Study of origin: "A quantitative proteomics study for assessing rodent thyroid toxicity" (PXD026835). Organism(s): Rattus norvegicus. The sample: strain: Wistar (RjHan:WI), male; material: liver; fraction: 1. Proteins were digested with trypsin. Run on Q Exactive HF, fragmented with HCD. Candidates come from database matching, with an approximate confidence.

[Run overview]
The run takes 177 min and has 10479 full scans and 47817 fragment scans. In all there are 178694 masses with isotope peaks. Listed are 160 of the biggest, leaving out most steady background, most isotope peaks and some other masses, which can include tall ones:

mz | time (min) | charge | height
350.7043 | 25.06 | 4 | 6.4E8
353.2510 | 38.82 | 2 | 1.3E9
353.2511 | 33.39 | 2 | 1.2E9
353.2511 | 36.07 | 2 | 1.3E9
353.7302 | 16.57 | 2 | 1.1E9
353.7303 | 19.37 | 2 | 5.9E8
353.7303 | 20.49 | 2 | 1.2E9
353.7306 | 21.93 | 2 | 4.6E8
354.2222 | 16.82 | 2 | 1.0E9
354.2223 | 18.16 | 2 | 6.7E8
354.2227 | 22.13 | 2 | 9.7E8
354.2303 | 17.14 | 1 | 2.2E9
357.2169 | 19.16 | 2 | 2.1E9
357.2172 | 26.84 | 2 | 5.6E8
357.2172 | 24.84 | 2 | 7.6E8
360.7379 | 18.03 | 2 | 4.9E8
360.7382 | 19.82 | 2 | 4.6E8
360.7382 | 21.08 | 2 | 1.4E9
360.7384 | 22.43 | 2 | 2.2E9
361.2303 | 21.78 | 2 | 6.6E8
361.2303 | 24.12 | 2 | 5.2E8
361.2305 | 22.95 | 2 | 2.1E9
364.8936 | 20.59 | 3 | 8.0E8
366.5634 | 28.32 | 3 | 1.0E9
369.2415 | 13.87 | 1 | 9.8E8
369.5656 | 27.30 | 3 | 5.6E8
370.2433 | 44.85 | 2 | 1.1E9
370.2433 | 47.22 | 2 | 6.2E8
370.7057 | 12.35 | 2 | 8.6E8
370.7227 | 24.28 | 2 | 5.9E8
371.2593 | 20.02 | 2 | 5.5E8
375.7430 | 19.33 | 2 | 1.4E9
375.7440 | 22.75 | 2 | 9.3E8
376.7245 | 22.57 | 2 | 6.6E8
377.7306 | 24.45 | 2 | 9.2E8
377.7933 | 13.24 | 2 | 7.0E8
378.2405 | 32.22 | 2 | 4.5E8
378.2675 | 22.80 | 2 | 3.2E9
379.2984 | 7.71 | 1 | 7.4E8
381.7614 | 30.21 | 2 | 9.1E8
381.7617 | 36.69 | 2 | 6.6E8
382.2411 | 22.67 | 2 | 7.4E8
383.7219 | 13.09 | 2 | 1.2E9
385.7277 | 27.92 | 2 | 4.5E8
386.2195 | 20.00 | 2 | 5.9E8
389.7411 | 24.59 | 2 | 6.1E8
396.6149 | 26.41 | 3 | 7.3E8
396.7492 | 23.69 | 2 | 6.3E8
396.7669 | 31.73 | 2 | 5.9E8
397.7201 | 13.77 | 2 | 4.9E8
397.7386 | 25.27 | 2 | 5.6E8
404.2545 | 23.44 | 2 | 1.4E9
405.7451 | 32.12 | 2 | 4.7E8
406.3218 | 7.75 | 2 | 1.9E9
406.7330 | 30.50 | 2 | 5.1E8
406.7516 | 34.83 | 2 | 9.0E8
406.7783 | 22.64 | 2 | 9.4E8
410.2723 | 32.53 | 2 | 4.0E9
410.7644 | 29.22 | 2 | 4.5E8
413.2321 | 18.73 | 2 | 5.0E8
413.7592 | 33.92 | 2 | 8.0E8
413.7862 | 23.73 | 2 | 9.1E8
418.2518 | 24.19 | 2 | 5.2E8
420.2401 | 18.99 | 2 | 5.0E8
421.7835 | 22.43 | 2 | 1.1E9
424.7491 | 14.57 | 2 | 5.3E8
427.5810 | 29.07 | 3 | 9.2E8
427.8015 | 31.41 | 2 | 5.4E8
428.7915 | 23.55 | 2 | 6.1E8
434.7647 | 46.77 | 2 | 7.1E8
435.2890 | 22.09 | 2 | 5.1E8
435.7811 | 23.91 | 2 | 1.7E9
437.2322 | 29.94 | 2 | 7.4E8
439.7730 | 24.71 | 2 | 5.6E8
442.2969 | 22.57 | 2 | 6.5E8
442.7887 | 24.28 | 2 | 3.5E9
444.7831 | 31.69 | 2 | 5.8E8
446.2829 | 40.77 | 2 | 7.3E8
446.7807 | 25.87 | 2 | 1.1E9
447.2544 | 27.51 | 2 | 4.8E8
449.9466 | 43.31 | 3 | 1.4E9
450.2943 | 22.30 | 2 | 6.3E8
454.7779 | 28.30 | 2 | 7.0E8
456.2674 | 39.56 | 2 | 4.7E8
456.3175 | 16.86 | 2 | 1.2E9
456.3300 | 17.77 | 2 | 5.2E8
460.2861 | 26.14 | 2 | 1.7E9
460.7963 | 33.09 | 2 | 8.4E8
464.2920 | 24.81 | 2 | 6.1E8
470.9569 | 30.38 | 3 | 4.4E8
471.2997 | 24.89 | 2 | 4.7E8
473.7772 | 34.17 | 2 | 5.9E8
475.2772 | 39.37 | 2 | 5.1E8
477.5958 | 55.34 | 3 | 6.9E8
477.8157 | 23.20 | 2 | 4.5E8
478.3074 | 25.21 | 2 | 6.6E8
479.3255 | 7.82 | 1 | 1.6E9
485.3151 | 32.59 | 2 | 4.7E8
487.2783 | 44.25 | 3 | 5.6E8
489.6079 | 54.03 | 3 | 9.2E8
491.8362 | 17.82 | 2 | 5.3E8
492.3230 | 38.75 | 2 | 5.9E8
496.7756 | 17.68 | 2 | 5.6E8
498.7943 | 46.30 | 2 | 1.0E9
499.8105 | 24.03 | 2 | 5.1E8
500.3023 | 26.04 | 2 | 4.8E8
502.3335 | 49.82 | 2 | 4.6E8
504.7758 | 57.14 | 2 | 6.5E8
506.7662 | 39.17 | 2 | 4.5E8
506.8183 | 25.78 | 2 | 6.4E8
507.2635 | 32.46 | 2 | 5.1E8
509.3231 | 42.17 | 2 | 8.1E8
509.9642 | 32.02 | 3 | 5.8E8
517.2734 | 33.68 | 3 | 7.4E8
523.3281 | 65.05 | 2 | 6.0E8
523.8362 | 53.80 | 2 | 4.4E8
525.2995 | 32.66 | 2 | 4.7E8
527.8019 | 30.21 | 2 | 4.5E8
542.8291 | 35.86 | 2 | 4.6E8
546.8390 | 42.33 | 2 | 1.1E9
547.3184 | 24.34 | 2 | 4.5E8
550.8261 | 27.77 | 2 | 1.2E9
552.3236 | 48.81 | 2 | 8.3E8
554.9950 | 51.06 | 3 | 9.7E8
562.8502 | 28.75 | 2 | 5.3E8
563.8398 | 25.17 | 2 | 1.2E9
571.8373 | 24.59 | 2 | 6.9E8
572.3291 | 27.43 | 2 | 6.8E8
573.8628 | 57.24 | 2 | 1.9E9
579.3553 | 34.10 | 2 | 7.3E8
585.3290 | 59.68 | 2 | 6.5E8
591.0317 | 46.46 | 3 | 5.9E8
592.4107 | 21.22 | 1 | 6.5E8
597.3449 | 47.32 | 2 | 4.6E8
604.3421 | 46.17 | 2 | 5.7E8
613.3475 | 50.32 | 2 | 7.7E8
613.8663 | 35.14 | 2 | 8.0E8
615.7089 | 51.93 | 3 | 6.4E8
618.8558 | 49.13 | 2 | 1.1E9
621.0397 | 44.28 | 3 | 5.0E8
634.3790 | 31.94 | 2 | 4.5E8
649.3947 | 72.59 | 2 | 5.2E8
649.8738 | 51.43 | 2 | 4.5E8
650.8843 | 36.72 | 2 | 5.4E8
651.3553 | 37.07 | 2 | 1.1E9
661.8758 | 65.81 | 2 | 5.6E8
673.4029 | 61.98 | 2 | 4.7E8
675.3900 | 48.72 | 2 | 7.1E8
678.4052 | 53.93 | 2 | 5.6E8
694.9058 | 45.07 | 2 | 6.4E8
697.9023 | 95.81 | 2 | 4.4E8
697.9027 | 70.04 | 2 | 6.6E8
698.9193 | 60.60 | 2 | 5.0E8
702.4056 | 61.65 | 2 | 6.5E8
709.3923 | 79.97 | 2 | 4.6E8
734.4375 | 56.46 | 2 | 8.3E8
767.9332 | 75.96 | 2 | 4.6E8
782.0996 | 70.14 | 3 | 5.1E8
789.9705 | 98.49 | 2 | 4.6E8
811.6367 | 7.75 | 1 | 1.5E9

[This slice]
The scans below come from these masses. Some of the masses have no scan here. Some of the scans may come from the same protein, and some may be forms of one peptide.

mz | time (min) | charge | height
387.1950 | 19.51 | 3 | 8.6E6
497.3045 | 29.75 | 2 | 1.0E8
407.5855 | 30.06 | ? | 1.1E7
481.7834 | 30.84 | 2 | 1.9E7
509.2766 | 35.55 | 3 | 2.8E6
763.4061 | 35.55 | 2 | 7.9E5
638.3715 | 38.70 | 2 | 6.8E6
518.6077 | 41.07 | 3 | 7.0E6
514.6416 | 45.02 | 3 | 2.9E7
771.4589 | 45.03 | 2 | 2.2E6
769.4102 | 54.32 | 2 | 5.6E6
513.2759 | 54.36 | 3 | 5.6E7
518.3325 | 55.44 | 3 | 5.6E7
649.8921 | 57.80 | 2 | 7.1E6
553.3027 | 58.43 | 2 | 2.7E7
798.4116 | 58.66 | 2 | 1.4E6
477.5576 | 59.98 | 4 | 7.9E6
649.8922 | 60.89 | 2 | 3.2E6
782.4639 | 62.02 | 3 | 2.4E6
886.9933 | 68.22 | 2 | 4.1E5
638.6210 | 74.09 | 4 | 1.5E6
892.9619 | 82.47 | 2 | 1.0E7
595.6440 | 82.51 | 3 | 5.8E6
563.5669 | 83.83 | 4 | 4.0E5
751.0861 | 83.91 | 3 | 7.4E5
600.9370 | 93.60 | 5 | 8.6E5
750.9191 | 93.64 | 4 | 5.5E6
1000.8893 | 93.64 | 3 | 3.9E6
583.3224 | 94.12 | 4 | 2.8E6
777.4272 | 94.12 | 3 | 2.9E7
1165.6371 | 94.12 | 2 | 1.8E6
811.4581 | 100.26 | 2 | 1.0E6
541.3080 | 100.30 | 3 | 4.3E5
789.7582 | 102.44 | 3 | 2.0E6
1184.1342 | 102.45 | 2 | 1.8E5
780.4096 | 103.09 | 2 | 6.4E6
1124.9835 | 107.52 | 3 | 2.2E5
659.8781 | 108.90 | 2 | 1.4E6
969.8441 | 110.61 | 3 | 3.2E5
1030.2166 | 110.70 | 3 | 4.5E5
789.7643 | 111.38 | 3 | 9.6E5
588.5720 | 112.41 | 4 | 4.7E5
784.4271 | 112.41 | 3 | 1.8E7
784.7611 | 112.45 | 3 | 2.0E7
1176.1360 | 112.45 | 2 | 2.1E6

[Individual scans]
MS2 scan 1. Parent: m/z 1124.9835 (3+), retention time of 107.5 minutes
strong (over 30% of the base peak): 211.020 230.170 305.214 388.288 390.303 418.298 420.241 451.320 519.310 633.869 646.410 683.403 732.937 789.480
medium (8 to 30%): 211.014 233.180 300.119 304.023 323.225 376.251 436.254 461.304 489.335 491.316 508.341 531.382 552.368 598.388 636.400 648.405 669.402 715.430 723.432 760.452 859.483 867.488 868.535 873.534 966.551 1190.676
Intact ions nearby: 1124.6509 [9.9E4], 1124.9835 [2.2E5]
First choice: [TMTpro]-ILDNLSMVIK[TMTpro]PGETTALVGSSGAGK[TMTpro] via the M+2 peak
Est. probability: 99%
Source protein: Bile salt export pump (Abcb11, O70127)
Interpreted peaks: cleaved tag at 305.214, a1 at 390.303, b1 at 418.298, y1 at 451.320, y2-NH3 at 491.316, y2 at 508.341, b2 at 531.382, y4 at 636.400, b3 at 646.410, y5 at 723.432, b4 at 760.452, y7 at 867.488, b10(2+) at 868.535, b5 at 873.534, y8 at 966.551, b8 at 1190.676

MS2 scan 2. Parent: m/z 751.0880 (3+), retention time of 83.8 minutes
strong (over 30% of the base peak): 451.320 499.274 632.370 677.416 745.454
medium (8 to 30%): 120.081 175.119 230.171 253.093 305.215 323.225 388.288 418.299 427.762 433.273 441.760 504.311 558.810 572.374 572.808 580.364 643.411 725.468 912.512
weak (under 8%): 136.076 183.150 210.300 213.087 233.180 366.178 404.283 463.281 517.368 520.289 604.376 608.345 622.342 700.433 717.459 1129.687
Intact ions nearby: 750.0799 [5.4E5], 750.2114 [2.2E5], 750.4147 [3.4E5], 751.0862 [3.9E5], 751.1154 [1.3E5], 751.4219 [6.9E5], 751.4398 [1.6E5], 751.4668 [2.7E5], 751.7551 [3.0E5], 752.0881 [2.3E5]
First choice: [TMTpro]-QAQLHDFVMSLPEK[TMTpro]
Est. probability: 99%
Source protein: Bile salt export pump (Abcb11, O70127)
Interpreted peaks: Imm-F at 120.081, HD internal at 253.093, cleaved tag at 305.215, LHD internal at 366.178, b1 at 433.273, b5(2+) at 441.760, y1 at 451.320, b6(2+) at 499.274, b2 at 504.311, b7(2+) at 572.808, y2 at 580.364, a3 at 604.376, b8(2+) at 622.342, b3 at 632.370, y3 at 677.416, a4 at 717.459, b4 at 745.454

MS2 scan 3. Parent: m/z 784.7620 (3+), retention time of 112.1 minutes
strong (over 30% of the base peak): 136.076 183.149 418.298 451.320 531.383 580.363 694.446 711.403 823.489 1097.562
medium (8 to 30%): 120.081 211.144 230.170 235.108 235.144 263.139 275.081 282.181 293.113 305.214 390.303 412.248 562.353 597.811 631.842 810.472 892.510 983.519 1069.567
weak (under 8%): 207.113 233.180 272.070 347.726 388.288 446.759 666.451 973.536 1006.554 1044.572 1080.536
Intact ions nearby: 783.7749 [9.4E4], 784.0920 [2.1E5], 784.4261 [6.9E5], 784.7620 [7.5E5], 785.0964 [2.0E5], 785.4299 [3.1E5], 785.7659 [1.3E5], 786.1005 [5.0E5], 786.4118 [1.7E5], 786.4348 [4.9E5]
First choice: [TMTpro]-LLYEC[Carbamidomethyl]NPIAYVMEK[TMTpro] via the M+1 peak
Est. probability: 99%
Source protein: Fructose-1,6-bisphosphatase 1 (Fbp1, P19112)
Interpreted peaks: Imm-Y at 136.076, PI-CO internal at 183.149, AY-CO internal at 207.113, PI internal at 211.144, AY internal at 235.108, YV-CO internal at 235.144, YV internal at 263.139, C[Carbamidomethyl]N internal at 275.081, PIA internal at 282.181, YE internal at 293.113, cleaved tag at 305.214, a1 at 390.303, b1 at 418.298, y1 at 451.320, b2 at 531.383, y2-H2O at 562.353, y2 at 580.363, a3 at 666.451, b3 at 694.446, y3 at 711.403, y4 at 810.472, b4 at 823.489, y5 at 973.536, b5 at 983.519, y6 at 1044.572, a6 at 1069.567, b6-NH3 at 1080.536, b6 at 1097.562

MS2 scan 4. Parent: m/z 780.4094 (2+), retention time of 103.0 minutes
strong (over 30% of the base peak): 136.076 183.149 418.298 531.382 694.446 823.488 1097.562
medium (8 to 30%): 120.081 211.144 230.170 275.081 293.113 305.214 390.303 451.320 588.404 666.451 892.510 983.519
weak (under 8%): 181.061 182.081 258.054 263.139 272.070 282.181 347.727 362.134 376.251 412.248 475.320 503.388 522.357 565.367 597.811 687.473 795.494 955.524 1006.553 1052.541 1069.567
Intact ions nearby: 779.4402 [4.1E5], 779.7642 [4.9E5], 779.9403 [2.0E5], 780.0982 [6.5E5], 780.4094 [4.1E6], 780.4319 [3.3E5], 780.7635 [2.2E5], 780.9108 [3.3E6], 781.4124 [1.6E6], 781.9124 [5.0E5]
First choice: [TMTpro]-LLYEC[Carbamidomethyl]NPIAY
Est. probability: 99%
Source protein: Fructose-1,6-bisphosphatase 1 (Fbp1, P19112)
Interpreted peaks: Imm-Y at 136.076, y1 at 182.081, PI-CO internal at 183.149, PI internal at 211.144, C[Carbamidomethyl]N internal at 275.081, PIA internal at 282.181, YE internal at 293.113, cleaved tag at 305.214, a1 at 390.303, b1 at 418.298, a2 at 503.388, b2 at 531.382, a3 at 666.451, b3 at 694.446, a4 at 795.494, b4 at 823.488, a5 at 955.524, b5 at 983.519, a6 at 1069.567, b6 at 1097.562

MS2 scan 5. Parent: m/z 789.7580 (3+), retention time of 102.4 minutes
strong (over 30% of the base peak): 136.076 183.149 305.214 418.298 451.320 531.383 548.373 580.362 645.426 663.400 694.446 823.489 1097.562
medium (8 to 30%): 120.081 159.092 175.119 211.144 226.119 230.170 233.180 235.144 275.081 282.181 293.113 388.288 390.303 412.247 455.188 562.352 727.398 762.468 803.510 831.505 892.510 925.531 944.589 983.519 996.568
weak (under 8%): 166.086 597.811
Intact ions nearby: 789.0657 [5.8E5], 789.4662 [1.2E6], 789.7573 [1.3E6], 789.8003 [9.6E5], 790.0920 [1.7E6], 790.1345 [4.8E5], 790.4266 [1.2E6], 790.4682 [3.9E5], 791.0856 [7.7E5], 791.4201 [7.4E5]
Relative to scan 4, the neutral mass is about 807.45 Da heavier. Shared peaks include that scan's b1, b2, b3, b4, b5 and b6.
First choice: [TMTpro]-LLYEC[Carbamidomethyl]NPIAYVM[Oxidation]EK[TMTpro]
Est. probability: 99%
Source protein: Fructose-1,6-bisphosphatase 1 (Fbp1, P19112)
Interpreted peaks: Imm-Y at 136.076, PI-CO internal at 183.149, PI internal at 211.144, C[Carbamidomethyl]N internal at 275.081, PIA internal at 282.181, YE internal at 293.113, cleaved tag at 305.214, a1 at 390.303, b1 at 418.298, y1 at 451.320, b2 at 531.383, y2-H2O at 562.352, y2 at 580.362, y3-CH4SO at 663.400, b3 at 694.446, y3 at 727.398, y4-CH4SO at 762.468, b4 at 823.489, y5-CH4SO at 925.531, b5 at 983.519, y6-CH4SO at 996.568, b6 at 1097.562

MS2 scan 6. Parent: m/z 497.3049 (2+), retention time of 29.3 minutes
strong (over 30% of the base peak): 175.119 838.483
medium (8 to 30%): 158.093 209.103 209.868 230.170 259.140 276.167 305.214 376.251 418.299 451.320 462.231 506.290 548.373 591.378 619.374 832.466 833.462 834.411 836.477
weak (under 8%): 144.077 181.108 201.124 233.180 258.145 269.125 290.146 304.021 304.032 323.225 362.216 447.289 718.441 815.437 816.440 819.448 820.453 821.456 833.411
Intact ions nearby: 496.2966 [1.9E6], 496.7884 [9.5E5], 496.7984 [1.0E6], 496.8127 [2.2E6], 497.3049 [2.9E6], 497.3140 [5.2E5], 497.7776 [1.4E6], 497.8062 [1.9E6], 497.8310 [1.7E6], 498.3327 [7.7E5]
First choice: [TMTpro]-GSGIVTR
Est. probability: 75%
Competing matches: [TMTpro]-GTGVVTR (20%)
Source protein: Dynamin-2 (Dnm2, P39052) (or a close relative), if the peptide is right
Interpreted peaks under the best match: y1-NH3 at 158.093, y1 at 175.119, SGI internal at 258.145, y2-NH3 at 259.140, y2 at 276.167, cleaved tag at 305.214, b3 at 506.290, a4 at 591.378, b4 at 619.374, b5 at 718.441

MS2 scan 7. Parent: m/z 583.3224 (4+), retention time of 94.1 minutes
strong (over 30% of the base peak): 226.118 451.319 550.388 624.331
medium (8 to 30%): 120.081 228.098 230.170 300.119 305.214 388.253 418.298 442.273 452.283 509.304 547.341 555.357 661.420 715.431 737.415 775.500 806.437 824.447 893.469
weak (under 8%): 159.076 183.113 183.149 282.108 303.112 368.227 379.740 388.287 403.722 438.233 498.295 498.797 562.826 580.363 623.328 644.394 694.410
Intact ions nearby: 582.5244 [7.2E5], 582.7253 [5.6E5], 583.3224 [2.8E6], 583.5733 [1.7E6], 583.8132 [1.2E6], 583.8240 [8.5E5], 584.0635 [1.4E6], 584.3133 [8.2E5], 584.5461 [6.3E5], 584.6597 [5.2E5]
First choice: [TMTpro]-FGDLSSASAIMGNPQVK[TMTpro]
Est. probability: 99%
Source protein: Hemoglobin subunit beta-2 (P11517) (or a close relative)
Interpreted peaks: Imm-F at 120.081, SA internal at 159.076, PQ internal at 226.118, MGN internal at 303.112, cleaved tag at 305.214, y4-NH3(2+) at 379.740, y4(2+) at 388.253, y1 at 451.319, b1 at 452.283, b2 at 509.304, y2 at 550.388, b3 at 624.331, y3-NH3 at 661.420, b4 at 737.415, y4 at 775.500, b5-H2O at 806.437, b5 at 824.447, b6-H2O at 893.469

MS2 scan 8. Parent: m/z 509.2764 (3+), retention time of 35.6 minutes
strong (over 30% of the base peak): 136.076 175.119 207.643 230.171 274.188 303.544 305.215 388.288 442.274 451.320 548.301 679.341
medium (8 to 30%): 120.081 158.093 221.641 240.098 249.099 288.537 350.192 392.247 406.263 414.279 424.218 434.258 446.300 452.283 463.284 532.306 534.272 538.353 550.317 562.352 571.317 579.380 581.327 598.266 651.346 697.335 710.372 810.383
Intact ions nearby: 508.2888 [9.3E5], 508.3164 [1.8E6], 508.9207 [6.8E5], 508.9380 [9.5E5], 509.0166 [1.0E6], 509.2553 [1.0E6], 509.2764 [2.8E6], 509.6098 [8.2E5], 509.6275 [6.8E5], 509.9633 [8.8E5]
First choice: [TMTpro]-ENMMHQK[TMTpro]
Est. probability: 99%
Source protein: NADH-ubiquinone oxidoreductase chain 4 (Mt-nd4, P05508)
Interpreted peaks: cleaved tag at 305.215, a1 at 406.263, b1 at 434.258, y1 at 451.320, b2 at 548.301, y2-NH3 at 562.352, y2 at 579.380, a3 at 651.346, b3 at 679.341, b4 at 810.383

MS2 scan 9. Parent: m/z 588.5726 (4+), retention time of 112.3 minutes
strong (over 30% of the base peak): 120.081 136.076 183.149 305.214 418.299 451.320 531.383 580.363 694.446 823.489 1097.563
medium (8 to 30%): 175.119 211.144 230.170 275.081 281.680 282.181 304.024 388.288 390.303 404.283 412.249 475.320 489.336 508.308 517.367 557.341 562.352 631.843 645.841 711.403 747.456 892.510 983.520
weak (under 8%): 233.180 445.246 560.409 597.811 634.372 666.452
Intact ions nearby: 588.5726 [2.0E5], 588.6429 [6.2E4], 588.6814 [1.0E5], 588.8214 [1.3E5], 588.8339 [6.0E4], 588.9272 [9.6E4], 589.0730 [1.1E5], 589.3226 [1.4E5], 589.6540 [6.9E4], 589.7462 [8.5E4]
Against scan 5, the neutral mass is about 15.99 Da lighter. The peaks in common include scan 5's b1, b2, b3, b4, b5, b6, y1 and y2. Shifted by that mass: scan 5's y3 to 711.403.
First choice: [TMTpro]-LLYEC[Carbamidomethyl]NPIAYVMEK[TMTpro]
Est. probability: 99%
Source protein: Fructose-1,6-bisphosphatase 1 (Fbp1, P19112)
Interpreted peaks: Imm-Y at 136.076, PI-CO internal at 183.149, PI internal at 211.144, C[Carbamidomethyl]N internal at 275.081, y2-H2O(2+) at 281.680, PIA internal at 282.181, cleaved tag at 305.214, a1 at 390.303, b1 at 418.299, PIAY internal at 445.246, y1 at 451.320, b2 at 531.383, y2-H2O at 562.352, y2 at 580.363, a3 at 666.452, b3 at 694.446, y3 at 711.403, b4 at 823.489, b5 at 983.520, b6 at 1097.563

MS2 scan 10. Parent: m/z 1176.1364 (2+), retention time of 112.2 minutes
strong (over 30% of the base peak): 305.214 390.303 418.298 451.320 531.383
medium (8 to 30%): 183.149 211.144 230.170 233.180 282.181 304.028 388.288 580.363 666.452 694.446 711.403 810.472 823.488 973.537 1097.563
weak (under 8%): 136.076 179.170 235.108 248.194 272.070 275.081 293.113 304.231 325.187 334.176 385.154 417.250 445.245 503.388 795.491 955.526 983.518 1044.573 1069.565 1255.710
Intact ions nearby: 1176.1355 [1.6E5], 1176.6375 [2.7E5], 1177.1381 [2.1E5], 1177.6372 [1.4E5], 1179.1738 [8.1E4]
Same neutral mass as scan 9, in a different charge state and at about the same time. Recurring here: scan 9's b2, b3, b4, b5, b6, y1, y2 and y3.
First choice: [TMTpro]-LLYEC[Carbamidomethyl]NPIAYVMEK[TMTpro]
Est. probability: 99%
Source protein: Fructose-1,6-bisphosphatase 1 (Fbp1, P19112)
Interpreted peaks: Imm-Y at 136.076, PI-CO internal at 183.149, PI internal at 211.144, AY internal at 235.108, C[Carbamidomethyl]N internal at 275.081, PIA internal at 282.181, YE internal at 293.113, cleaved tag at 305.214, NPI internal at 325.187, AYV internal at 334.176, a1 at 390.303, b1 at 418.298, PIAY internal at 445.245, y1 at 451.320, a2 at 503.388, b2 at 531.383, y2 at 580.363, a3 at 666.452, b3 at 694.446, y3 at 711.403, a4 at 795.491, y4 at 810.472, b4 at 823.488, y5-H2O at 955.526, y5 at 973.537, b5 at 983.518, y6 at 1044.573, a6 at 1069.565, b6 at 1097.563

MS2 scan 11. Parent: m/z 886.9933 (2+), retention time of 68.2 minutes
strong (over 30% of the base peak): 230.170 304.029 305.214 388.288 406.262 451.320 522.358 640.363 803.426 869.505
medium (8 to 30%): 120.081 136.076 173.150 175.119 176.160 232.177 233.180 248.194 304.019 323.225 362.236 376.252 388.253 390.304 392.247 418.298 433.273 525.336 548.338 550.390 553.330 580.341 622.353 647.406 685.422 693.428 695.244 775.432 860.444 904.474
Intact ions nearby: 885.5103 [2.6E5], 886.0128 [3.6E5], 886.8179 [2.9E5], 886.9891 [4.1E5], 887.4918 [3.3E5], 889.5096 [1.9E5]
First choice: [TMTpro]-TFSYTPSYAK[TMTpro]
Est. probability: 99%
Source protein: Bile salt export pump (Abcb11, O70127)
Interpreted peaks: Imm-F at 120.081, Imm-Y at 136.076, cleaved tag at 305.214, b1 at 406.262, y1 at 451.320, y2 at 522.358, a2 at 525.336, b2 at 553.330, b3-H2O at 622.353, b3 at 640.363, y3 at 685.422, a4 at 775.432, b4 at 803.426, y5 at 869.505, b5 at 904.474

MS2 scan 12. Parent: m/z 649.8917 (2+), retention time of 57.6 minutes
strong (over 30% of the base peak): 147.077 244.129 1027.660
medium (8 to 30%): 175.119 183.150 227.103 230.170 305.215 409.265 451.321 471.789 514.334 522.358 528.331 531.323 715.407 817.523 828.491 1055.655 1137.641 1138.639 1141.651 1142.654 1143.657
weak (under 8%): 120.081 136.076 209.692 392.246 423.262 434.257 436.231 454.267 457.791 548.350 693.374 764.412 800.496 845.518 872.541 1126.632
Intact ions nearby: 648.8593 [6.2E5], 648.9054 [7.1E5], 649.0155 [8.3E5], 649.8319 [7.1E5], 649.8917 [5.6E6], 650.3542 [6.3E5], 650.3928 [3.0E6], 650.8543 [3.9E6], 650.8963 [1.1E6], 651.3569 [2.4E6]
First choice: [TMTpro]-SRPSLPLPQ
Est. probability: 99%
Source protein: Fructose-1,6-bisphosphatase 1 (Fbp1, P19112)
Interpreted peaks: y1 at 147.077, y2-NH3 at 227.103, y2 at 244.129, cleaved tag at 305.215, b1 at 392.246, b5(2+) at 423.262, y4 at 454.267, b6(2+) at 471.789, b7(2+) at 528.331, b2-NH3 at 531.323, b2 at 548.350, b4-NH3 at 715.407, a5 at 817.523, b5-NH3 at 828.491, b5 at 845.518, a7 at 1027.660, b7 at 1055.655

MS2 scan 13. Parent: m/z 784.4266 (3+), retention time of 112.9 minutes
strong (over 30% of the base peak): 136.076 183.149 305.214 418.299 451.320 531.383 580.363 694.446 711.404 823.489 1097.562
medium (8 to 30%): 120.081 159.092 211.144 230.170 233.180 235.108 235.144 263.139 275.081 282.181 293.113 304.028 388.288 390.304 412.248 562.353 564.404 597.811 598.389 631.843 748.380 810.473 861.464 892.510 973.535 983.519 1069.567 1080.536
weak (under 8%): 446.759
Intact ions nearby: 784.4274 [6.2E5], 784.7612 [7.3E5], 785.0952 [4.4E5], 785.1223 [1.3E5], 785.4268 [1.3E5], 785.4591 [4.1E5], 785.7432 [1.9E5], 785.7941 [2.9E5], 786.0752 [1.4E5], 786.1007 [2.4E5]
Same neutral mass as scan 10, at another charge. Recurring here: that scan's b4, b5, b6, y1, y2, y3, y4 and y5.
First choice: [TMTpro]-LLYEC[Carbamidomethyl]NPIAYVMEK[TMTpro]
Est. probability: 99%
Source protein: Fructose-1,6-bisphosphatase 1 (Fbp1, P19112)
Interpreted peaks: Imm-Y at 136.076, PI-CO internal at 183.149, PI internal at 211.144, AY internal at 235.108, YV-CO internal at 235.144, YV internal at 263.139, C[Carbamidomethyl]N internal at 275.081, PIA internal at 282.181, YE internal at 293.113, cleaved tag at 305.214, a1 at 390.304, b1 at 418.299, y1 at 451.320, b2 at 531.383, y2-H2O at 562.353, y2 at 580.363, b3 at 694.446, y3 at 711.404, y4 at 810.473, b4 at 823.489, y5 at 973.535, b5 at 983.519, a6 at 1069.567, b6-NH3 at 1080.536, b6 at 1097.562

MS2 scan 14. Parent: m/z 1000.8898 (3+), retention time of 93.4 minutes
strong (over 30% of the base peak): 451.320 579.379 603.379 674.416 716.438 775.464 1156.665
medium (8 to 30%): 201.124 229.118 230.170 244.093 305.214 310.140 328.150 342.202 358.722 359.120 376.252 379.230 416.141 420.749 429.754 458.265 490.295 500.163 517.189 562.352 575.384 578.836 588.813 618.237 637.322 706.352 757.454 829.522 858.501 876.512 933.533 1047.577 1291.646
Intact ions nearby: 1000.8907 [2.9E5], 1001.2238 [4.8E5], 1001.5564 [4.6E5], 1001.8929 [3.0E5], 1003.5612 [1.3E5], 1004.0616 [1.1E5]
First choice: [TMTpro]-AGGLATTGNEDILDIVPTEIHQK[TMTpro]
Est. probability: 99%
Source protein: Fructose-1,6-bisphosphatase 1 (Fbp1, P19112)
Interpreted peaks: DI-CO internal at 201.124, DI internal at 229.118, NE internal at 244.093, cleaved tag at 305.214, PTE-H2O internal at 310.140, PTE internal at 328.150, DIL internal at 342.202, y3(2+) at 358.722, NED internal at 359.120, b1 at 376.252, GNED internal at 416.141, y1 at 451.320, b3 at 490.295, y2-NH3 at 562.352, a4 at 575.384, y7(2+) at 578.836, y2 at 579.379, b4 at 603.379, b5 at 674.416, PTEIHQ internal at 706.352, y3 at 716.438, b6-H2O at 757.454, b6 at 775.464, y4 at 829.522, b7-H2O at 858.501, b7 at 876.512, b8 at 933.533, b9 at 1047.577, y7 at 1156.665, b11 at 1291.646

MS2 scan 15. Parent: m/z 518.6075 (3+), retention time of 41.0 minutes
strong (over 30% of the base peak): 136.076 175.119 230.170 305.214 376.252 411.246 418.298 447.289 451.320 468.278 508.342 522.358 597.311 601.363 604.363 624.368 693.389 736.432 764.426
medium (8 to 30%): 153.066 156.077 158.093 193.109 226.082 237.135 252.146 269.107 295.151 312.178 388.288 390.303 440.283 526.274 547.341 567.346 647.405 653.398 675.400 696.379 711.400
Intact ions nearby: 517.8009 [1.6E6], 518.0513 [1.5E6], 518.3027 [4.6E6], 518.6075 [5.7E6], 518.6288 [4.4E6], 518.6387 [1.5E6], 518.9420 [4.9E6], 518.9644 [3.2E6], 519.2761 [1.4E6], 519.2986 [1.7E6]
First choice: [TMTpro]-YVGSM[Oxidation]VADVHR
Est. probability: 99%
Source protein: Fructose-1,6-bisphosphatase 1 (Fbp1, P19112) (or a close relative)
Interpreted peaks: Imm-Y at 136.076, y1-NH3 at 158.093, y1 at 175.119, VH internal at 237.135, y2-NH3 at 295.151, cleaved tag at 305.214, y2 at 312.178, y3 at 411.246, a1 at 440.283, b1 at 468.278, y4 at 526.274, b2 at 567.346, y5 at 597.311, b3 at 624.368, b4-H2O at 693.389, y6 at 696.379, b4 at 711.400

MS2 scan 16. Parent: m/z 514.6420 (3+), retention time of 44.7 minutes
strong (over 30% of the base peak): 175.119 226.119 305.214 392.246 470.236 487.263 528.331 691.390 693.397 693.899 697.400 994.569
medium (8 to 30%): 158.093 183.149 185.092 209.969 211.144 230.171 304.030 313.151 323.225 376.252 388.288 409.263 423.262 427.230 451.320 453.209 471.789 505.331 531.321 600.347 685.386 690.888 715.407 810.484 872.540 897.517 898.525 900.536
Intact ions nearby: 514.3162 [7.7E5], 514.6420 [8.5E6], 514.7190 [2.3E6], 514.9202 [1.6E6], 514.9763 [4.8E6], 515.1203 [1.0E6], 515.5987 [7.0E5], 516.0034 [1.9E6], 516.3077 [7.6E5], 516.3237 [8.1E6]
Against scan 12, the neutral mass is about 243.14 Da heavier. Recurring here: scan 12's b1, b5(2+), b6(2+) and b7(2+). Moved by the same mass: scan 12's y2 to 487.263 (y4 here), y4 to 697.400 (y6 here).
First choice: [TMTpro]-SRPSLPLPQSR
Est. probability: 99%
Source protein: Fructose-1,6-bisphosphatase 1 (Fbp1, P19112)
Interpreted peaks: y1-NH3 at 158.093, y1 at 175.119, LP-CO internal at 183.149, PS internal at 185.092, LP internal at 211.144, PQ internal at 226.119, cleaved tag at 305.214, PQS internal at 313.151, b1 at 392.246, b5(2+) at 423.262, y4-NH3 at 470.236, b6(2+) at 471.789, y4 at 487.263, b7(2+) at 528.331, b2-NH3 at 531.321, y5 at 600.347, y6 at 697.400, b4-NH3 at 715.407, y7 at 810.484, y8 at 897.517, y8+i at 898.525, y9 at 994.569

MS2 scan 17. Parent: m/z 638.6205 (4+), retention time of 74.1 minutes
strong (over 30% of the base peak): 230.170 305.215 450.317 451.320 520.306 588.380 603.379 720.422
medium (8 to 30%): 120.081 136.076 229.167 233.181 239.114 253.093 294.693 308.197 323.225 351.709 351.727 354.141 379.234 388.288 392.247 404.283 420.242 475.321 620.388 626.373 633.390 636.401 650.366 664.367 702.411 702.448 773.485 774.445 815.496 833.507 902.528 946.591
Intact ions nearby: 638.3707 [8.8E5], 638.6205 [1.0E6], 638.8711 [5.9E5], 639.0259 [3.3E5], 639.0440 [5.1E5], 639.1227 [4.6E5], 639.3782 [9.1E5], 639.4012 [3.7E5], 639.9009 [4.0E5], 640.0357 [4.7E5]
First choice: [TMTpro]-SQLSLLTHDPPLAVADHK[TMTpro] via the M+1 peak
Est. probability: 99%
Source protein: Bile salt export pump (Abcb11, O70127)
Interpreted peaks: TH internal at 239.114, HD internal at 253.093, y2(2+) at 294.693, cleaved tag at 305.215, PPL internal at 308.197, THD internal at 354.141, PPLA internal at 379.234, b1 at 392.247, y1 at 451.320, b2 at 520.306, y2 at 588.380, y9(2+) at 626.373, b3 at 633.390, b9(2+) at 650.366, b4-H2O at 702.411, b4 at 720.422, y4 at 774.445, b5-H2O at 815.496, b5 at 833.507, b6 at 946.591

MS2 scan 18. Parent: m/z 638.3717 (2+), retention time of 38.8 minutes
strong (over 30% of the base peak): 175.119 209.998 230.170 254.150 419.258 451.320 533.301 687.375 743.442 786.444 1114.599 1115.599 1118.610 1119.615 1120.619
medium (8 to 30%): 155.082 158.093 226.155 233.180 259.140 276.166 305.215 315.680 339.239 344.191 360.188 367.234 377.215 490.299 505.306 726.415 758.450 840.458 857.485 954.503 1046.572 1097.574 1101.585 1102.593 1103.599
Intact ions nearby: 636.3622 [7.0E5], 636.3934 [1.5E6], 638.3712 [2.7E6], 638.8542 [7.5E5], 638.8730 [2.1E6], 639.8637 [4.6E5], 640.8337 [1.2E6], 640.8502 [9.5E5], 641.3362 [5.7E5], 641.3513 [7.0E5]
First choice: [TMTpro]-NNPGVLTTR
Est. probability: 99%
Source protein: Bile salt export pump (Abcb11, O70127)
Interpreted peaks: y1-NH3 at 158.093, y1 at 175.119, PGV internal at 254.150, y2-NH3 at 259.140, y2 at 276.166, cleaved tag at 305.215, y3-NH3 at 360.188, PGVL internal at 367.234, y3 at 377.215, b1 at 419.258, y4 at 490.299, a2 at 505.306, b2 at 533.301, b4 at 687.375, y7-NH3 at 726.415, y7 at 743.442, a5 at 758.450, b5 at 786.444, y8-NH3 at 840.458, y8 at 857.485

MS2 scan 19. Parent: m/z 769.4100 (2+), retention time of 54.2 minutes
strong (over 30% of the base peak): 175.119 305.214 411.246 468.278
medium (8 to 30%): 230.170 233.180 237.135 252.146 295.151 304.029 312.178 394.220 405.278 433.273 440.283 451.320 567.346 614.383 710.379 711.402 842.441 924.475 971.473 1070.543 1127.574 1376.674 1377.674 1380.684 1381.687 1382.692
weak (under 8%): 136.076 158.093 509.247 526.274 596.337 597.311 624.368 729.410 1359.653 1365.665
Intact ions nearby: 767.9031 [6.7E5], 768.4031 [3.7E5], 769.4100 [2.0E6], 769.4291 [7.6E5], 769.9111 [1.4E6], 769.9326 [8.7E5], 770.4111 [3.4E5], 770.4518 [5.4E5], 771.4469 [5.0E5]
Against scan 15, the neutral mass is about 16.00 Da lighter. The peaks in common include that scan's b2, b3, b4, y1, y2, y3, y4 and y5.
First choice: [TMTpro]-YVGSMVADVHR
Est. probability: 99%
Source protein: Fructose-1,6-bisphosphatase 1 (Fbp1, P19112) (or a close relative)
Interpreted peaks: Imm-Y at 136.076, y1-NH3 at 158.093, y1 at 175.119, VH internal at 237.135, y2-NH3 at 295.151, cleaved tag at 305.214, y2 at 312.178, y3-NH3 at 394.220, y3 at 411.246, a1 at 440.283, b1 at 468.278, y4-NH3 at 509.247, y4 at 526.274, b2 at 567.346, y5 at 597.311, b3 at 624.368, b4 at 711.402, b5 at 842.441, y9 at 971.473, y10 at 1070.543, b8 at 1127.574

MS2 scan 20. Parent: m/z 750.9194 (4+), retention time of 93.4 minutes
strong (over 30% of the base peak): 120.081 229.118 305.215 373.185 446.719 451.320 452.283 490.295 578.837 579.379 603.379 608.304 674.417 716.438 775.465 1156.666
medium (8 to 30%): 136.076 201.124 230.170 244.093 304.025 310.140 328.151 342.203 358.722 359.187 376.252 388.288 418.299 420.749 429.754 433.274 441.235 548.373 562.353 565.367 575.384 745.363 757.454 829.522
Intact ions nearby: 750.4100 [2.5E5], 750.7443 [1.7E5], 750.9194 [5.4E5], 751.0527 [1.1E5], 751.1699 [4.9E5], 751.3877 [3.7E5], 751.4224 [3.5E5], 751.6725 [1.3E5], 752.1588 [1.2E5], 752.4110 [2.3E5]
The same neutral mass as scan 14, in a different charge state and at about the same time. Recurring here: scan 14's b6, y1, y2, y3, y3(2+), y4, y7 and y7(2+).
First choice: [TMTpro]-AGGLATTGNEDILDIVPTEIHQK[TMTpro]
Est. probability: 99%
Source protein: Fructose-1,6-bisphosphatase 1 (Fbp1, P19112)
Interpreted peaks: DI-CO internal at 201.124, DI internal at 229.118, NE internal at 244.093, cleaved tag at 305.215, PTE-H2O internal at 310.140, PTE internal at 328.151, DIL internal at 342.203, y3(2+) at 358.722, b1 at 376.252, b2 at 433.274, PTEI internal at 441.235, y1 at 451.320, b3 at 490.295, y2-NH3 at 562.353, a4 at 575.384, y7(2+) at 578.837, y2 at 579.379, b4 at 603.379, b5 at 674.417, y3 at 716.438, b6-H2O at 757.454, b6 at 775.465, y4 at 829.522, y7 at 1156.666

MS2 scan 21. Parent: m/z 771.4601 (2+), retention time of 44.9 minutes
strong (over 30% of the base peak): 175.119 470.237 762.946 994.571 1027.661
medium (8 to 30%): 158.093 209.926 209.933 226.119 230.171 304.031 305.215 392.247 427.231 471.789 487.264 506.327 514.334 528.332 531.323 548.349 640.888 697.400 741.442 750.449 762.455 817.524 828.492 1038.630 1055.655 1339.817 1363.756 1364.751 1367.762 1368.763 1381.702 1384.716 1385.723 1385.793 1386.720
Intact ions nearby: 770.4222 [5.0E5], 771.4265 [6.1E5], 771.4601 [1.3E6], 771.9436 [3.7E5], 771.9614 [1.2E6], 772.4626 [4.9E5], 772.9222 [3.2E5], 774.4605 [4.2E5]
The same neutral mass as scan 16, at another charge and at about the same time. Recurring here: that scan's b1, b6(2+), b7(2+), y1, y4, y6 and y9.
First choice: [TMTpro]-SRPSLPLPQSR
Est. probability: 99%
Source protein: Fructose-1,6-bisphosphatase 1 (Fbp1, P19112)
Interpreted peaks: y1-NH3 at 158.093, y1 at 175.119, PQ internal at 226.119, cleaved tag at 305.215, b1 at 392.247, y4-NH3 at 470.237, b6(2+) at 471.789, y4 at 487.264, b7(2+) at 528.332, b2-NH3 at 531.323, b2 at 548.349, b9(2+) at 640.888, y6 at 697.400, precursor-H2O(2+) at 762.455, precursor-NH3(2+) at 762.946, b5-NH3 at 828.492, y9 at 994.571, a7 at 1027.661, b7-NH3 at 1038.630, b7 at 1055.655

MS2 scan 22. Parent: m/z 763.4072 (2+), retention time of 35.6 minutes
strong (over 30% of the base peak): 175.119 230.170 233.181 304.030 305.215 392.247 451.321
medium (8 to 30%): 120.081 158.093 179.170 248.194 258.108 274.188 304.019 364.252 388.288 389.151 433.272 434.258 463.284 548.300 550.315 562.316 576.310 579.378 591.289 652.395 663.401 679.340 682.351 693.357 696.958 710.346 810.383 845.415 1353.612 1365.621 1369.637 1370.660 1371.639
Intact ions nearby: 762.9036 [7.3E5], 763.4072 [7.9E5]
Same neutral mass as scan 8, at another charge and at about the same time. Shared peaks include that scan's b1, b2, b3, b4, y1 and y2.
First choice: [TMTpro]-ENMMHQK[TMTpro]
Est. probability: 90%
Source protein: NADH-ubiquinone oxidoreductase chain 4 (Mt-nd4, P05508)
Interpreted peaks: cleaved tag at 305.215, b1 at 434.258, y1 at 451.321, b2 at 548.300, y2 at 579.378, b3 at 679.340, b4 at 810.383

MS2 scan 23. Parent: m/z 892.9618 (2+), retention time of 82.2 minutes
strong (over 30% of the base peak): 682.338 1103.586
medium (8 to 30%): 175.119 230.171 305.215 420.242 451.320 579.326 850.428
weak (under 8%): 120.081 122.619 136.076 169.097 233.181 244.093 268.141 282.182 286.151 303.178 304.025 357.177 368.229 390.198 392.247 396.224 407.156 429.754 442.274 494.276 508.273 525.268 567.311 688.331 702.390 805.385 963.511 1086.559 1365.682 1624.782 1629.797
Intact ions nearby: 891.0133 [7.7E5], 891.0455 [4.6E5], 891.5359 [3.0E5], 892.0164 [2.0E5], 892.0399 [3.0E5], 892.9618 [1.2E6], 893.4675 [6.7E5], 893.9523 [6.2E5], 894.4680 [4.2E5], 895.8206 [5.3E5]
First choice: [TMTpro]-DFDPAINEYIQR
Est. probability: 99%
Source protein: Fructose-1,6-bisphosphatase 1 (Fbp1, P19112)
Interpreted peaks: Imm-F at 120.081, Imm-Y at 136.076, PA internal at 169.097, y1 at 175.119, NE internal at 244.093, PAI internal at 282.182, y2-NH3 at 286.151, y2 at 303.178, cleaved tag at 305.215, INE internal at 357.177, a1 at 392.247, PAIN internal at 396.224, NEY internal at 407.156, b1 at 420.242, PAINE internal at 525.268, b2 at 567.311, y4 at 579.326, b3 at 682.338, PAINEY internal at 688.331, y6-NH3 at 805.385, b5 at 850.428, b6 at 963.511, y9-NH3 at 1086.559, y9 at 1103.586, y11 at 1365.682

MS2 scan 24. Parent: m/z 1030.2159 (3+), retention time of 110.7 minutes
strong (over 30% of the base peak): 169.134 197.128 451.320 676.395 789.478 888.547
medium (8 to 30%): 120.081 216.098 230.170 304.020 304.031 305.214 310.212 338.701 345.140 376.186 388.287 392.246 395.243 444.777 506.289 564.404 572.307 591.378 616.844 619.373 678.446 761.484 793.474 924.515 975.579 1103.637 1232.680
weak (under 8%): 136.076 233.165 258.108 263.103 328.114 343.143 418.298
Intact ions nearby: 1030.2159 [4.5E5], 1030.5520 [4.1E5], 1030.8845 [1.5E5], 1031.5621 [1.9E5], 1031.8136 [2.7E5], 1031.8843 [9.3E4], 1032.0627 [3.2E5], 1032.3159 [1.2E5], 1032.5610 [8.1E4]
First choice: [TMTpro]-SNIGIVSQEPVLFDC[Carbamidomethyl]SIMDNIK[TMTpro] via the M+1 peak
Est. probability: 99%
Source protein: Bile salt export pump (Abcb11, O70127)
Interpreted peaks: Imm-F at 120.081, PV-CO internal at 169.134, PV internal at 197.128, SQ internal at 216.098, QE internal at 258.108, FD internal at 263.103, cleaved tag at 305.214, PVL internal at 310.212, SQE internal at 345.140, LFD internal at 376.186, b1 at 392.246, y1 at 451.320, b2 at 506.289, y2 at 564.404, PVLFD internal at 572.307, a3 at 591.378, b3 at 619.373, b4 at 676.395, y3 at 678.446, a5 at 761.484, b5 at 789.478, y4 at 793.474, b6 at 888.547, y5 at 924.515, b7 at 975.579, b8 at 1103.637, b9 at 1232.680

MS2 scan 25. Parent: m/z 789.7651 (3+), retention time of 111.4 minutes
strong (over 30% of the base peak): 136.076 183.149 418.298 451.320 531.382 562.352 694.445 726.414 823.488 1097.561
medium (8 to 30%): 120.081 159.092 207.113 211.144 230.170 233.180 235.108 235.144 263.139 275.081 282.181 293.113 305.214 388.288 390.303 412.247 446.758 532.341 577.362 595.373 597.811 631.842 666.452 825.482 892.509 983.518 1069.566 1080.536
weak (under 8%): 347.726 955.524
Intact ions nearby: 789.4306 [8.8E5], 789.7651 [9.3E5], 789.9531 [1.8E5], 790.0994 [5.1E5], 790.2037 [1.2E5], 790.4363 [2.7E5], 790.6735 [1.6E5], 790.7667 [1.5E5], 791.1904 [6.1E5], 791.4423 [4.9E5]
Same precursor as scan 5, but 9 min later. Shared peaks include scan 5's b1, b2, b3, b4, b5, b6 and y1.
First choice: [TMTpro]-LLYEC[Carbamidomethyl]NPIAYVM[Oxidation]EK[TMTpro]
Est. probability: 90%
Source protein: Fructose-1,6-bisphosphatase 1 (Fbp1, P19112)
Interpreted peaks: Imm-Y at 136.076, PI-CO internal at 183.149, AY-CO internal at 207.113, PI internal at 211.144, AY internal at 235.108, YV-CO internal at 235.144, YV internal at 263.139, C[Carbamidomethyl]N internal at 275.081, PIA internal at 282.181, YE internal at 293.113, cleaved tag at 305.214, a1 at 390.303, b1 at 418.298, y1 at 451.320, b2 at 531.382, y2-H2O at 562.352, a3 at 666.452, b3 at 694.445, b4 at 823.488, a5 at 955.524, b5 at 983.518, a6 at 1069.566, b6-NH3 at 1080.536, b6 at 1097.561

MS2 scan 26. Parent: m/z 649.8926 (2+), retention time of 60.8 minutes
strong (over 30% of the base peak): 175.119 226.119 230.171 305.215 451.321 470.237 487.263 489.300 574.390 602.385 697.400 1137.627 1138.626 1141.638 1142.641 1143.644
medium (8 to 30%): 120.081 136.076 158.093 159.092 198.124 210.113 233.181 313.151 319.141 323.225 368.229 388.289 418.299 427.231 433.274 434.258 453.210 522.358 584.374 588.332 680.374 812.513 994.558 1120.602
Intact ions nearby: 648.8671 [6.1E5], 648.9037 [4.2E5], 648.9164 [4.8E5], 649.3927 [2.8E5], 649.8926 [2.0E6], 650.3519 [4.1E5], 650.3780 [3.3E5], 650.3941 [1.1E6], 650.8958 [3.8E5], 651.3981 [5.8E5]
Compared with scan 16, the neutral mass is about 243.13 Da lighter. Shared peaks include scan 16's y1, y4 and y6.
First choice: [TMTpro]-PSLPLPQSR
Est. probability: 99%
Source protein: Fructose-1,6-bisphosphatase 1 (Fbp1, P19112)
Interpreted peaks: y1-NH3 at 158.093, y1 at 175.119, cleaved tag at 305.215, PQS internal at 313.151, y4-NH3 at 470.237, y4 at 487.263, b2 at 489.300, a3 at 574.390, b3-H2O at 584.374, b3 at 602.385, y6-NH3 at 680.374, y6 at 697.400

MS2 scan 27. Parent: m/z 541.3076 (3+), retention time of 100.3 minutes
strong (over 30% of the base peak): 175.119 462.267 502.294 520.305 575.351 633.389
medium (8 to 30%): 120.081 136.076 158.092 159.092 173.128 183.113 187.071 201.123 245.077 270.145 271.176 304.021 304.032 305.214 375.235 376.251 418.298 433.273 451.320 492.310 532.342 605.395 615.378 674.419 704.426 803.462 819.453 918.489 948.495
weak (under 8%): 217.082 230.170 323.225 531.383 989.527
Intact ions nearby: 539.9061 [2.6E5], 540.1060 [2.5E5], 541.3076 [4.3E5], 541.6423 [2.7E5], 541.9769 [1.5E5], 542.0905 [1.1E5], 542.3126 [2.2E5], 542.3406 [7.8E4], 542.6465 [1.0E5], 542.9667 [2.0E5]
First choice: [TMTpro]-AGSIADEVLSSIR
Est. probability: 99%
Source protein: Bile salt export pump (Abcb11, O70127)
Interpreted peaks: y1-NH3 at 158.092, SI-CO internal at 173.128, y1 at 175.119, SI-H2O internal at 183.113, AD internal at 187.071, SI internal at 201.123, DE-CO internal at 217.082, DE internal at 245.077, y2-NH3 at 271.176, cleaved tag at 305.214, y3 at 375.235, b1 at 376.251, b2 at 433.273, y4 at 462.267, a3 at 492.310, b3-H2O at 502.294, b3 at 520.305, y5 at 575.351, a4 at 605.395, b4-H2O at 615.378, b4 at 633.389, y6 at 674.419, b5 at 704.426, y7 at 803.462, b6 at 819.453, y8 at 918.489, b7 at 948.495, y9 at 989.527

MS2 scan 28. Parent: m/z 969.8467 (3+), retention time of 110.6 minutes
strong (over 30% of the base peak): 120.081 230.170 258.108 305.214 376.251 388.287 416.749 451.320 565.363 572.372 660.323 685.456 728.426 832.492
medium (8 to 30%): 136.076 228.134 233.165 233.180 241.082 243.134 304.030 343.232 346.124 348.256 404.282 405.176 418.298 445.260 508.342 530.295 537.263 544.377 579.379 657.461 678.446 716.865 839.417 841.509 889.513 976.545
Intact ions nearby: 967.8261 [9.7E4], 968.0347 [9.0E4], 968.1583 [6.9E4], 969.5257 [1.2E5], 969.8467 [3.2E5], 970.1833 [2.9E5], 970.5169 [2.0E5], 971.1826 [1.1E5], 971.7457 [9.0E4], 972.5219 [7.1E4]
First choice: [TMTpro]-APVIM[Oxidation]GSTEDVQEFLEIYNK[TMTpro]
Est. probability: 99%
Source protein: Fructose-1,6-bisphosphatase 1 (Fbp1, P19112)
Interpreted peaks: Imm-F at 120.081, Imm-Y at 136.076, VQ internal at 228.134, LE internal at 243.134, QE internal at 258.108, cleaved tag at 305.214, TED internal at 346.124, a1 at 348.256, b1 at 376.251, QEF internal at 405.176, y1 at 451.320, a3 at 544.377, y2 at 565.363, b3 at 572.372, a4 at 657.461, b4 at 685.456, y3 at 728.426, b5 at 832.492, y4 at 841.509, b6 at 889.513, b7 at 976.545

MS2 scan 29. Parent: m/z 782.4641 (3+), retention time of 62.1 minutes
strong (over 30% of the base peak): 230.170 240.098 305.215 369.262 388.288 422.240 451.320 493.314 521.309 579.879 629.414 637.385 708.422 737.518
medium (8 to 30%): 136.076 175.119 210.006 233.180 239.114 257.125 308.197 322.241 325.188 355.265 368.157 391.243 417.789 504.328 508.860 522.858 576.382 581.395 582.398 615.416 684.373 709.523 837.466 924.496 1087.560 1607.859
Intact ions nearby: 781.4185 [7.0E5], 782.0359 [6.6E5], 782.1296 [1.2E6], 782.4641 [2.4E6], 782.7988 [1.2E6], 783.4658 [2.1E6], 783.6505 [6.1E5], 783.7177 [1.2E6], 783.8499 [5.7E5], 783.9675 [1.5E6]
First choice: [TMTpro]-K[TMTpro]PPINVYSEAGEK[TMTpro] via the M+1 peak
Est. probability: 99%
Source protein: Bile salt export pump (Abcb11, O70127)
Interpreted peaks: Imm-Y at 136.076, cleaved tag at 305.215, PPI internal at 308.197, PIN internal at 325.188, b1(2+) at 369.262, b2(2+) at 417.789, PPIN internal at 422.240, y1 at 451.320, PPINV internal at 521.309, b4(2+) at 522.858, b5(2+) at 579.879, b6(2+) at 629.414, y3 at 637.385, PPINVY internal at 684.373, y4 at 708.422, a1 at 709.523, b1 at 737.518, y5 at 837.466, y6 at 924.496, y7 at 1087.560, y12 at 1607.859

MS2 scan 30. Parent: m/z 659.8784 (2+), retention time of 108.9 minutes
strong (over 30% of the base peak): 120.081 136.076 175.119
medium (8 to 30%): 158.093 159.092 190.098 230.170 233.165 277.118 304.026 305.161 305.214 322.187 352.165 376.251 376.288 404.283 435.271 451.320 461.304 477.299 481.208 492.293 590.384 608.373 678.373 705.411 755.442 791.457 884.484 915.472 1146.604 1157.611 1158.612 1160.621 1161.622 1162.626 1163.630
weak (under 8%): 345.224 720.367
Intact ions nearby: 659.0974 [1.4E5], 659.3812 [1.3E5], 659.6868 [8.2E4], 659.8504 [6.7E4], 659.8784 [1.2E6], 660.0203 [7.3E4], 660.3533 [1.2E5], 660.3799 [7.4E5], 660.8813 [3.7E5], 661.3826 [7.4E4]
First choice: [TMTpro]-VGFFELFR
Est. probability: 99%
Source protein: Bile salt export pump (Abcb11, O70127)
Interpreted peaks: Imm-F at 120.081, y1-NH3 at 158.093, y1 at 175.119, FE internal at 277.118, y2-NH3 at 305.161, cleaved tag at 305.214, y2 at 322.187, GFF internal at 352.165, a1 at 376.288, b1 at 404.283, y3 at 435.271, b2 at 461.304, GFFE internal at 481.208, b3 at 608.373, b4 at 755.442, b5 at 884.484, y7 at 915.472

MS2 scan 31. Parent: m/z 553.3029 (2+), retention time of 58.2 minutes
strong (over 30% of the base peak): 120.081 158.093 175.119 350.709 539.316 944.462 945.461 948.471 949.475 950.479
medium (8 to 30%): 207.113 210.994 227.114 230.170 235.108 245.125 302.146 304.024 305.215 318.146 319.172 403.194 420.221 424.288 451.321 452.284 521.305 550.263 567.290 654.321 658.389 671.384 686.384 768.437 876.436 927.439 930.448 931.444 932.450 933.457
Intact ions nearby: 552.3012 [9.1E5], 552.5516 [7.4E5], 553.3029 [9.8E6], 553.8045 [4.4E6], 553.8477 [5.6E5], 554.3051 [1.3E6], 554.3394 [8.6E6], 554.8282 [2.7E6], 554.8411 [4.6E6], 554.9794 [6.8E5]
First choice: [TMTpro]-FSFASSR
Est. probability: 55%
Competing matches: [TMTpro]-FFSASSR (20%); something else (25%)
Interpreted peaks under the best match: Imm-F at 120.081, y1-NH3 at 158.093, y1 at 175.119, SF-CO internal at 207.113, SF internal at 235.108, y2-NH3 at 245.125, cleaved tag at 305.215, y4-NH3 at 403.194, y4 at 420.221, a1 at 424.288, b1 at 452.284, b2-H2O at 521.305, b2 at 539.316, y5-NH3 at 550.263, y5 at 567.290, y6 at 654.321, a3 at 658.389, b3 at 686.384

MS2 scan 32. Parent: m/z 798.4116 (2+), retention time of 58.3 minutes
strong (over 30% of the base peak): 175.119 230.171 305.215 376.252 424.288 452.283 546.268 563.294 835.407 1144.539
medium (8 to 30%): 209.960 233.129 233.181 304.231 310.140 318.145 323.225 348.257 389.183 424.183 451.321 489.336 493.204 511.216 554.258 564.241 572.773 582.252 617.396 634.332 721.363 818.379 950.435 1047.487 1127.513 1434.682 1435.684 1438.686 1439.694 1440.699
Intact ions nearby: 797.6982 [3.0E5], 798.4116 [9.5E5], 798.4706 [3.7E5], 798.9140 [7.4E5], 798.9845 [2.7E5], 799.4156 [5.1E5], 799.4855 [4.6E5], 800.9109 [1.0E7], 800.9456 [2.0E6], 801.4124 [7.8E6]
First choice: [TMTpro]-FPPDNSAPYGAR
Est. probability: 99%
Source protein: Fructose-1,6-bisphosphatase 1 (Fbp1, P19112)
Interpreted peaks: y1 at 175.119, cleaved tag at 305.215, PPD internal at 310.140, PYG internal at 318.145, APYG internal at 389.183, PPDN internal at 424.183, a1 at 424.288, b1 at 452.283, PPDNS internal at 511.216, y5-NH3 at 546.268, y5 at 563.294, y11(2+) at 572.773, PPDNSA internal at 582.252, y6 at 634.332, y7 at 721.363, y8-NH3 at 818.379, y8 at 835.407, y9 at 950.435, y10 at 1047.487, y11-NH3 at 1127.513, y11 at 1144.539

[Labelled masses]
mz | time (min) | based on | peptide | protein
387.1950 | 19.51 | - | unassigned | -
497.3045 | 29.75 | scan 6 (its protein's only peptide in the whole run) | [TMTpro]-GSGIVTR (uncertain) | Dnm2 (or a close relative), if the peptide is right (rests on one peptide)
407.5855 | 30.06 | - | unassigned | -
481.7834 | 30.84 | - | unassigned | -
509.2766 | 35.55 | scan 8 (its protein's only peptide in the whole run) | [TMTpro]-ENMMHQK[TMTpro] | Mt-nd4 (rests on one peptide)
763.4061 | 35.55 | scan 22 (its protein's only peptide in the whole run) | [TMTpro]-ENMMHQK[TMTpro] | Mt-nd4 (rests on one peptide)
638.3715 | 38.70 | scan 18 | [TMTpro]-NNPGVLTTR | Abcb11
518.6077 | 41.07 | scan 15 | [TMTpro]-YVGSM[Oxidation]VADVHR | Fbp1 (or a close relative)
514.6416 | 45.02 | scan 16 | [TMTpro]-SRPSLPLPQSR | Fbp1
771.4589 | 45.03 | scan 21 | [TMTpro]-SRPSLPLPQSR | Fbp1
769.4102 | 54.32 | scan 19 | [TMTpro]-YVGSMVADVHR | Fbp1 (or a close relative)
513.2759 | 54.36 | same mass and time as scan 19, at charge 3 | [TMTpro]-YVGSMVADVHR | Fbp1 (or a close relative)
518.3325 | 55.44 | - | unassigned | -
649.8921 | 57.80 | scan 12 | [TMTpro]-SRPSLPLPQ | Fbp1
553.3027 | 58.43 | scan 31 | [TMTpro]-FSFASSR (uncertain) | -
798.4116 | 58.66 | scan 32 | [TMTpro]-FPPDNSAPYGAR | Fbp1
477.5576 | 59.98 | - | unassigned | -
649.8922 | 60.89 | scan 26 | [TMTpro]-PSLPLPQSR | Fbp1
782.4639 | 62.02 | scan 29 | [TMTpro]-K[TMTpro]PPINVYSEAGEK[TMTpro] via the M+1 peak | Abcb11
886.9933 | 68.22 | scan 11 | [TMTpro]-TFSYTPSYAK[TMTpro] | Abcb11
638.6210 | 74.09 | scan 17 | [TMTpro]-SQLSLLTHDPPLAVADHK[TMTpro] via the M+1 peak | Abcb11
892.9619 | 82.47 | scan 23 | [TMTpro]-DFDPAINEYIQR | Fbp1
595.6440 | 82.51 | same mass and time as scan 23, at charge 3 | [TMTpro]-DFDPAINEYIQR | Fbp1
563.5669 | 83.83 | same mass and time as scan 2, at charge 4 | [TMTpro]-QAQLHDFVMSLPEK[TMTpro] | Abcb11
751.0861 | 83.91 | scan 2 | [TMTpro]-QAQLHDFVMSLPEK[TMTpro] | Abcb11
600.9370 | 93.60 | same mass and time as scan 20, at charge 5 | [TMTpro]-AGGLATTGNEDILDIVPTEIHQK[TMTpro] | Fbp1
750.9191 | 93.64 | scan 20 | [TMTpro]-AGGLATTGNEDILDIVPTEIHQK[TMTpro] | Fbp1
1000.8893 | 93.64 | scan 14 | [TMTpro]-AGGLATTGNEDILDIVPTEIHQK[TMTpro] | Fbp1
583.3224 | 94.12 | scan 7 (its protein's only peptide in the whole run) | [TMTpro]-FGDLSSASAIMGNPQVK[TMTpro] | Hemoglobin subunit beta-2 (P11517) (or a close relative) (rests on one peptide)
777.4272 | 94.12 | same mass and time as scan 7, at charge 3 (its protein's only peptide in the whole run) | [TMTpro]-FGDLSSASAIMGNPQVK[TMTpro] | Hemoglobin subunit beta-2 (P11517) (or a close relative) (rests on one peptide)
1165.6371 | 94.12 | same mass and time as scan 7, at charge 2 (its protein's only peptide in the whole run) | [TMTpro]-FGDLSSASAIMGNPQVK[TMTpro] | Hemoglobin subunit beta-2 (P11517) (or a close relative) (rests on one peptide)
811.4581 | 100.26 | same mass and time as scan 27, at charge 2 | [TMTpro]-AGSIADEVLSSIR | Abcb11
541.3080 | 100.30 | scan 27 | [TMTpro]-AGSIADEVLSSIR | Abcb11
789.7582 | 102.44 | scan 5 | [TMTpro]-LLYEC[Carbamidomethyl]NPIAYVM[Oxidation]EK[TMTpro] | Fbp1
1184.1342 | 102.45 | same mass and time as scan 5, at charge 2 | [TMTpro]-LLYEC[Carbamidomethyl]NPIAYVM[Oxidation]EK[TMTpro] | Fbp1
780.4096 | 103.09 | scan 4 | [TMTpro]-LLYEC[Carbamidomethyl]NPIAY | Fbp1
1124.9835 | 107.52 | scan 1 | [TMTpro]-ILDNLSMVIK[TMTpro]PGETTALVGSSGAGK[TMTpro] via the M+2 peak | Abcb11
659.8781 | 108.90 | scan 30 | [TMTpro]-VGFFELFR | Abcb11
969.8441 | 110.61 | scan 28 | [TMTpro]-APVIM[Oxidation]GSTEDVQEFLEIYNK[TMTpro] | Fbp1
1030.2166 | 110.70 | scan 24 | [TMTpro]-SNIGIVSQEPVLFDC[Carbamidomethyl]SIMDNIK[TMTpro] via the M+1 peak | Abcb11
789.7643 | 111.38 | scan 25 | [TMTpro]-LLYEC[Carbamidomethyl]NPIAYVM[Oxidation]EK[TMTpro] | Fbp1
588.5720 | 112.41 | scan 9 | [TMTpro]-LLYEC[Carbamidomethyl]NPIAYVMEK[TMTpro] | Fbp1
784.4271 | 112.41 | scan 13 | [TMTpro]-LLYEC[Carbamidomethyl]NPIAYVMEK[TMTpro] | Fbp1
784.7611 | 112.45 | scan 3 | [TMTpro]-LLYEC[Carbamidomethyl]NPIAYVMEK[TMTpro] via the M+1 peak | Fbp1
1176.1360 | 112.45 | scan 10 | [TMTpro]-LLYEC[Carbamidomethyl]NPIAYVMEK[TMTpro] | Fbp1

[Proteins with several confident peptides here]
- Scans 1, 2, 11, 17, 18, 24, 27, 29 and 30: 9 peptides of Bile salt export pump (Abcb11, O70127). These scans cover residues 45-52, 277-289, 437-461, 703-720, 852-860, 1034-1043, 1058-1070, 1154-1175 and 1194-1207 of its 1321 residues.
- Scans 3, 4, 5, 9, 10, 12, 13, 14, 15, 16, 19, 20, 21, 23, 25, 26, 28 and 32: 10 peptides of Fructose-1,6-bisphosphatase 1 (Fbp1, P19112). These scans cover residues 219-230, 233-255, 278-334 and 339-349 of its 363 residues. 1 of the peptides could also come from a close relative.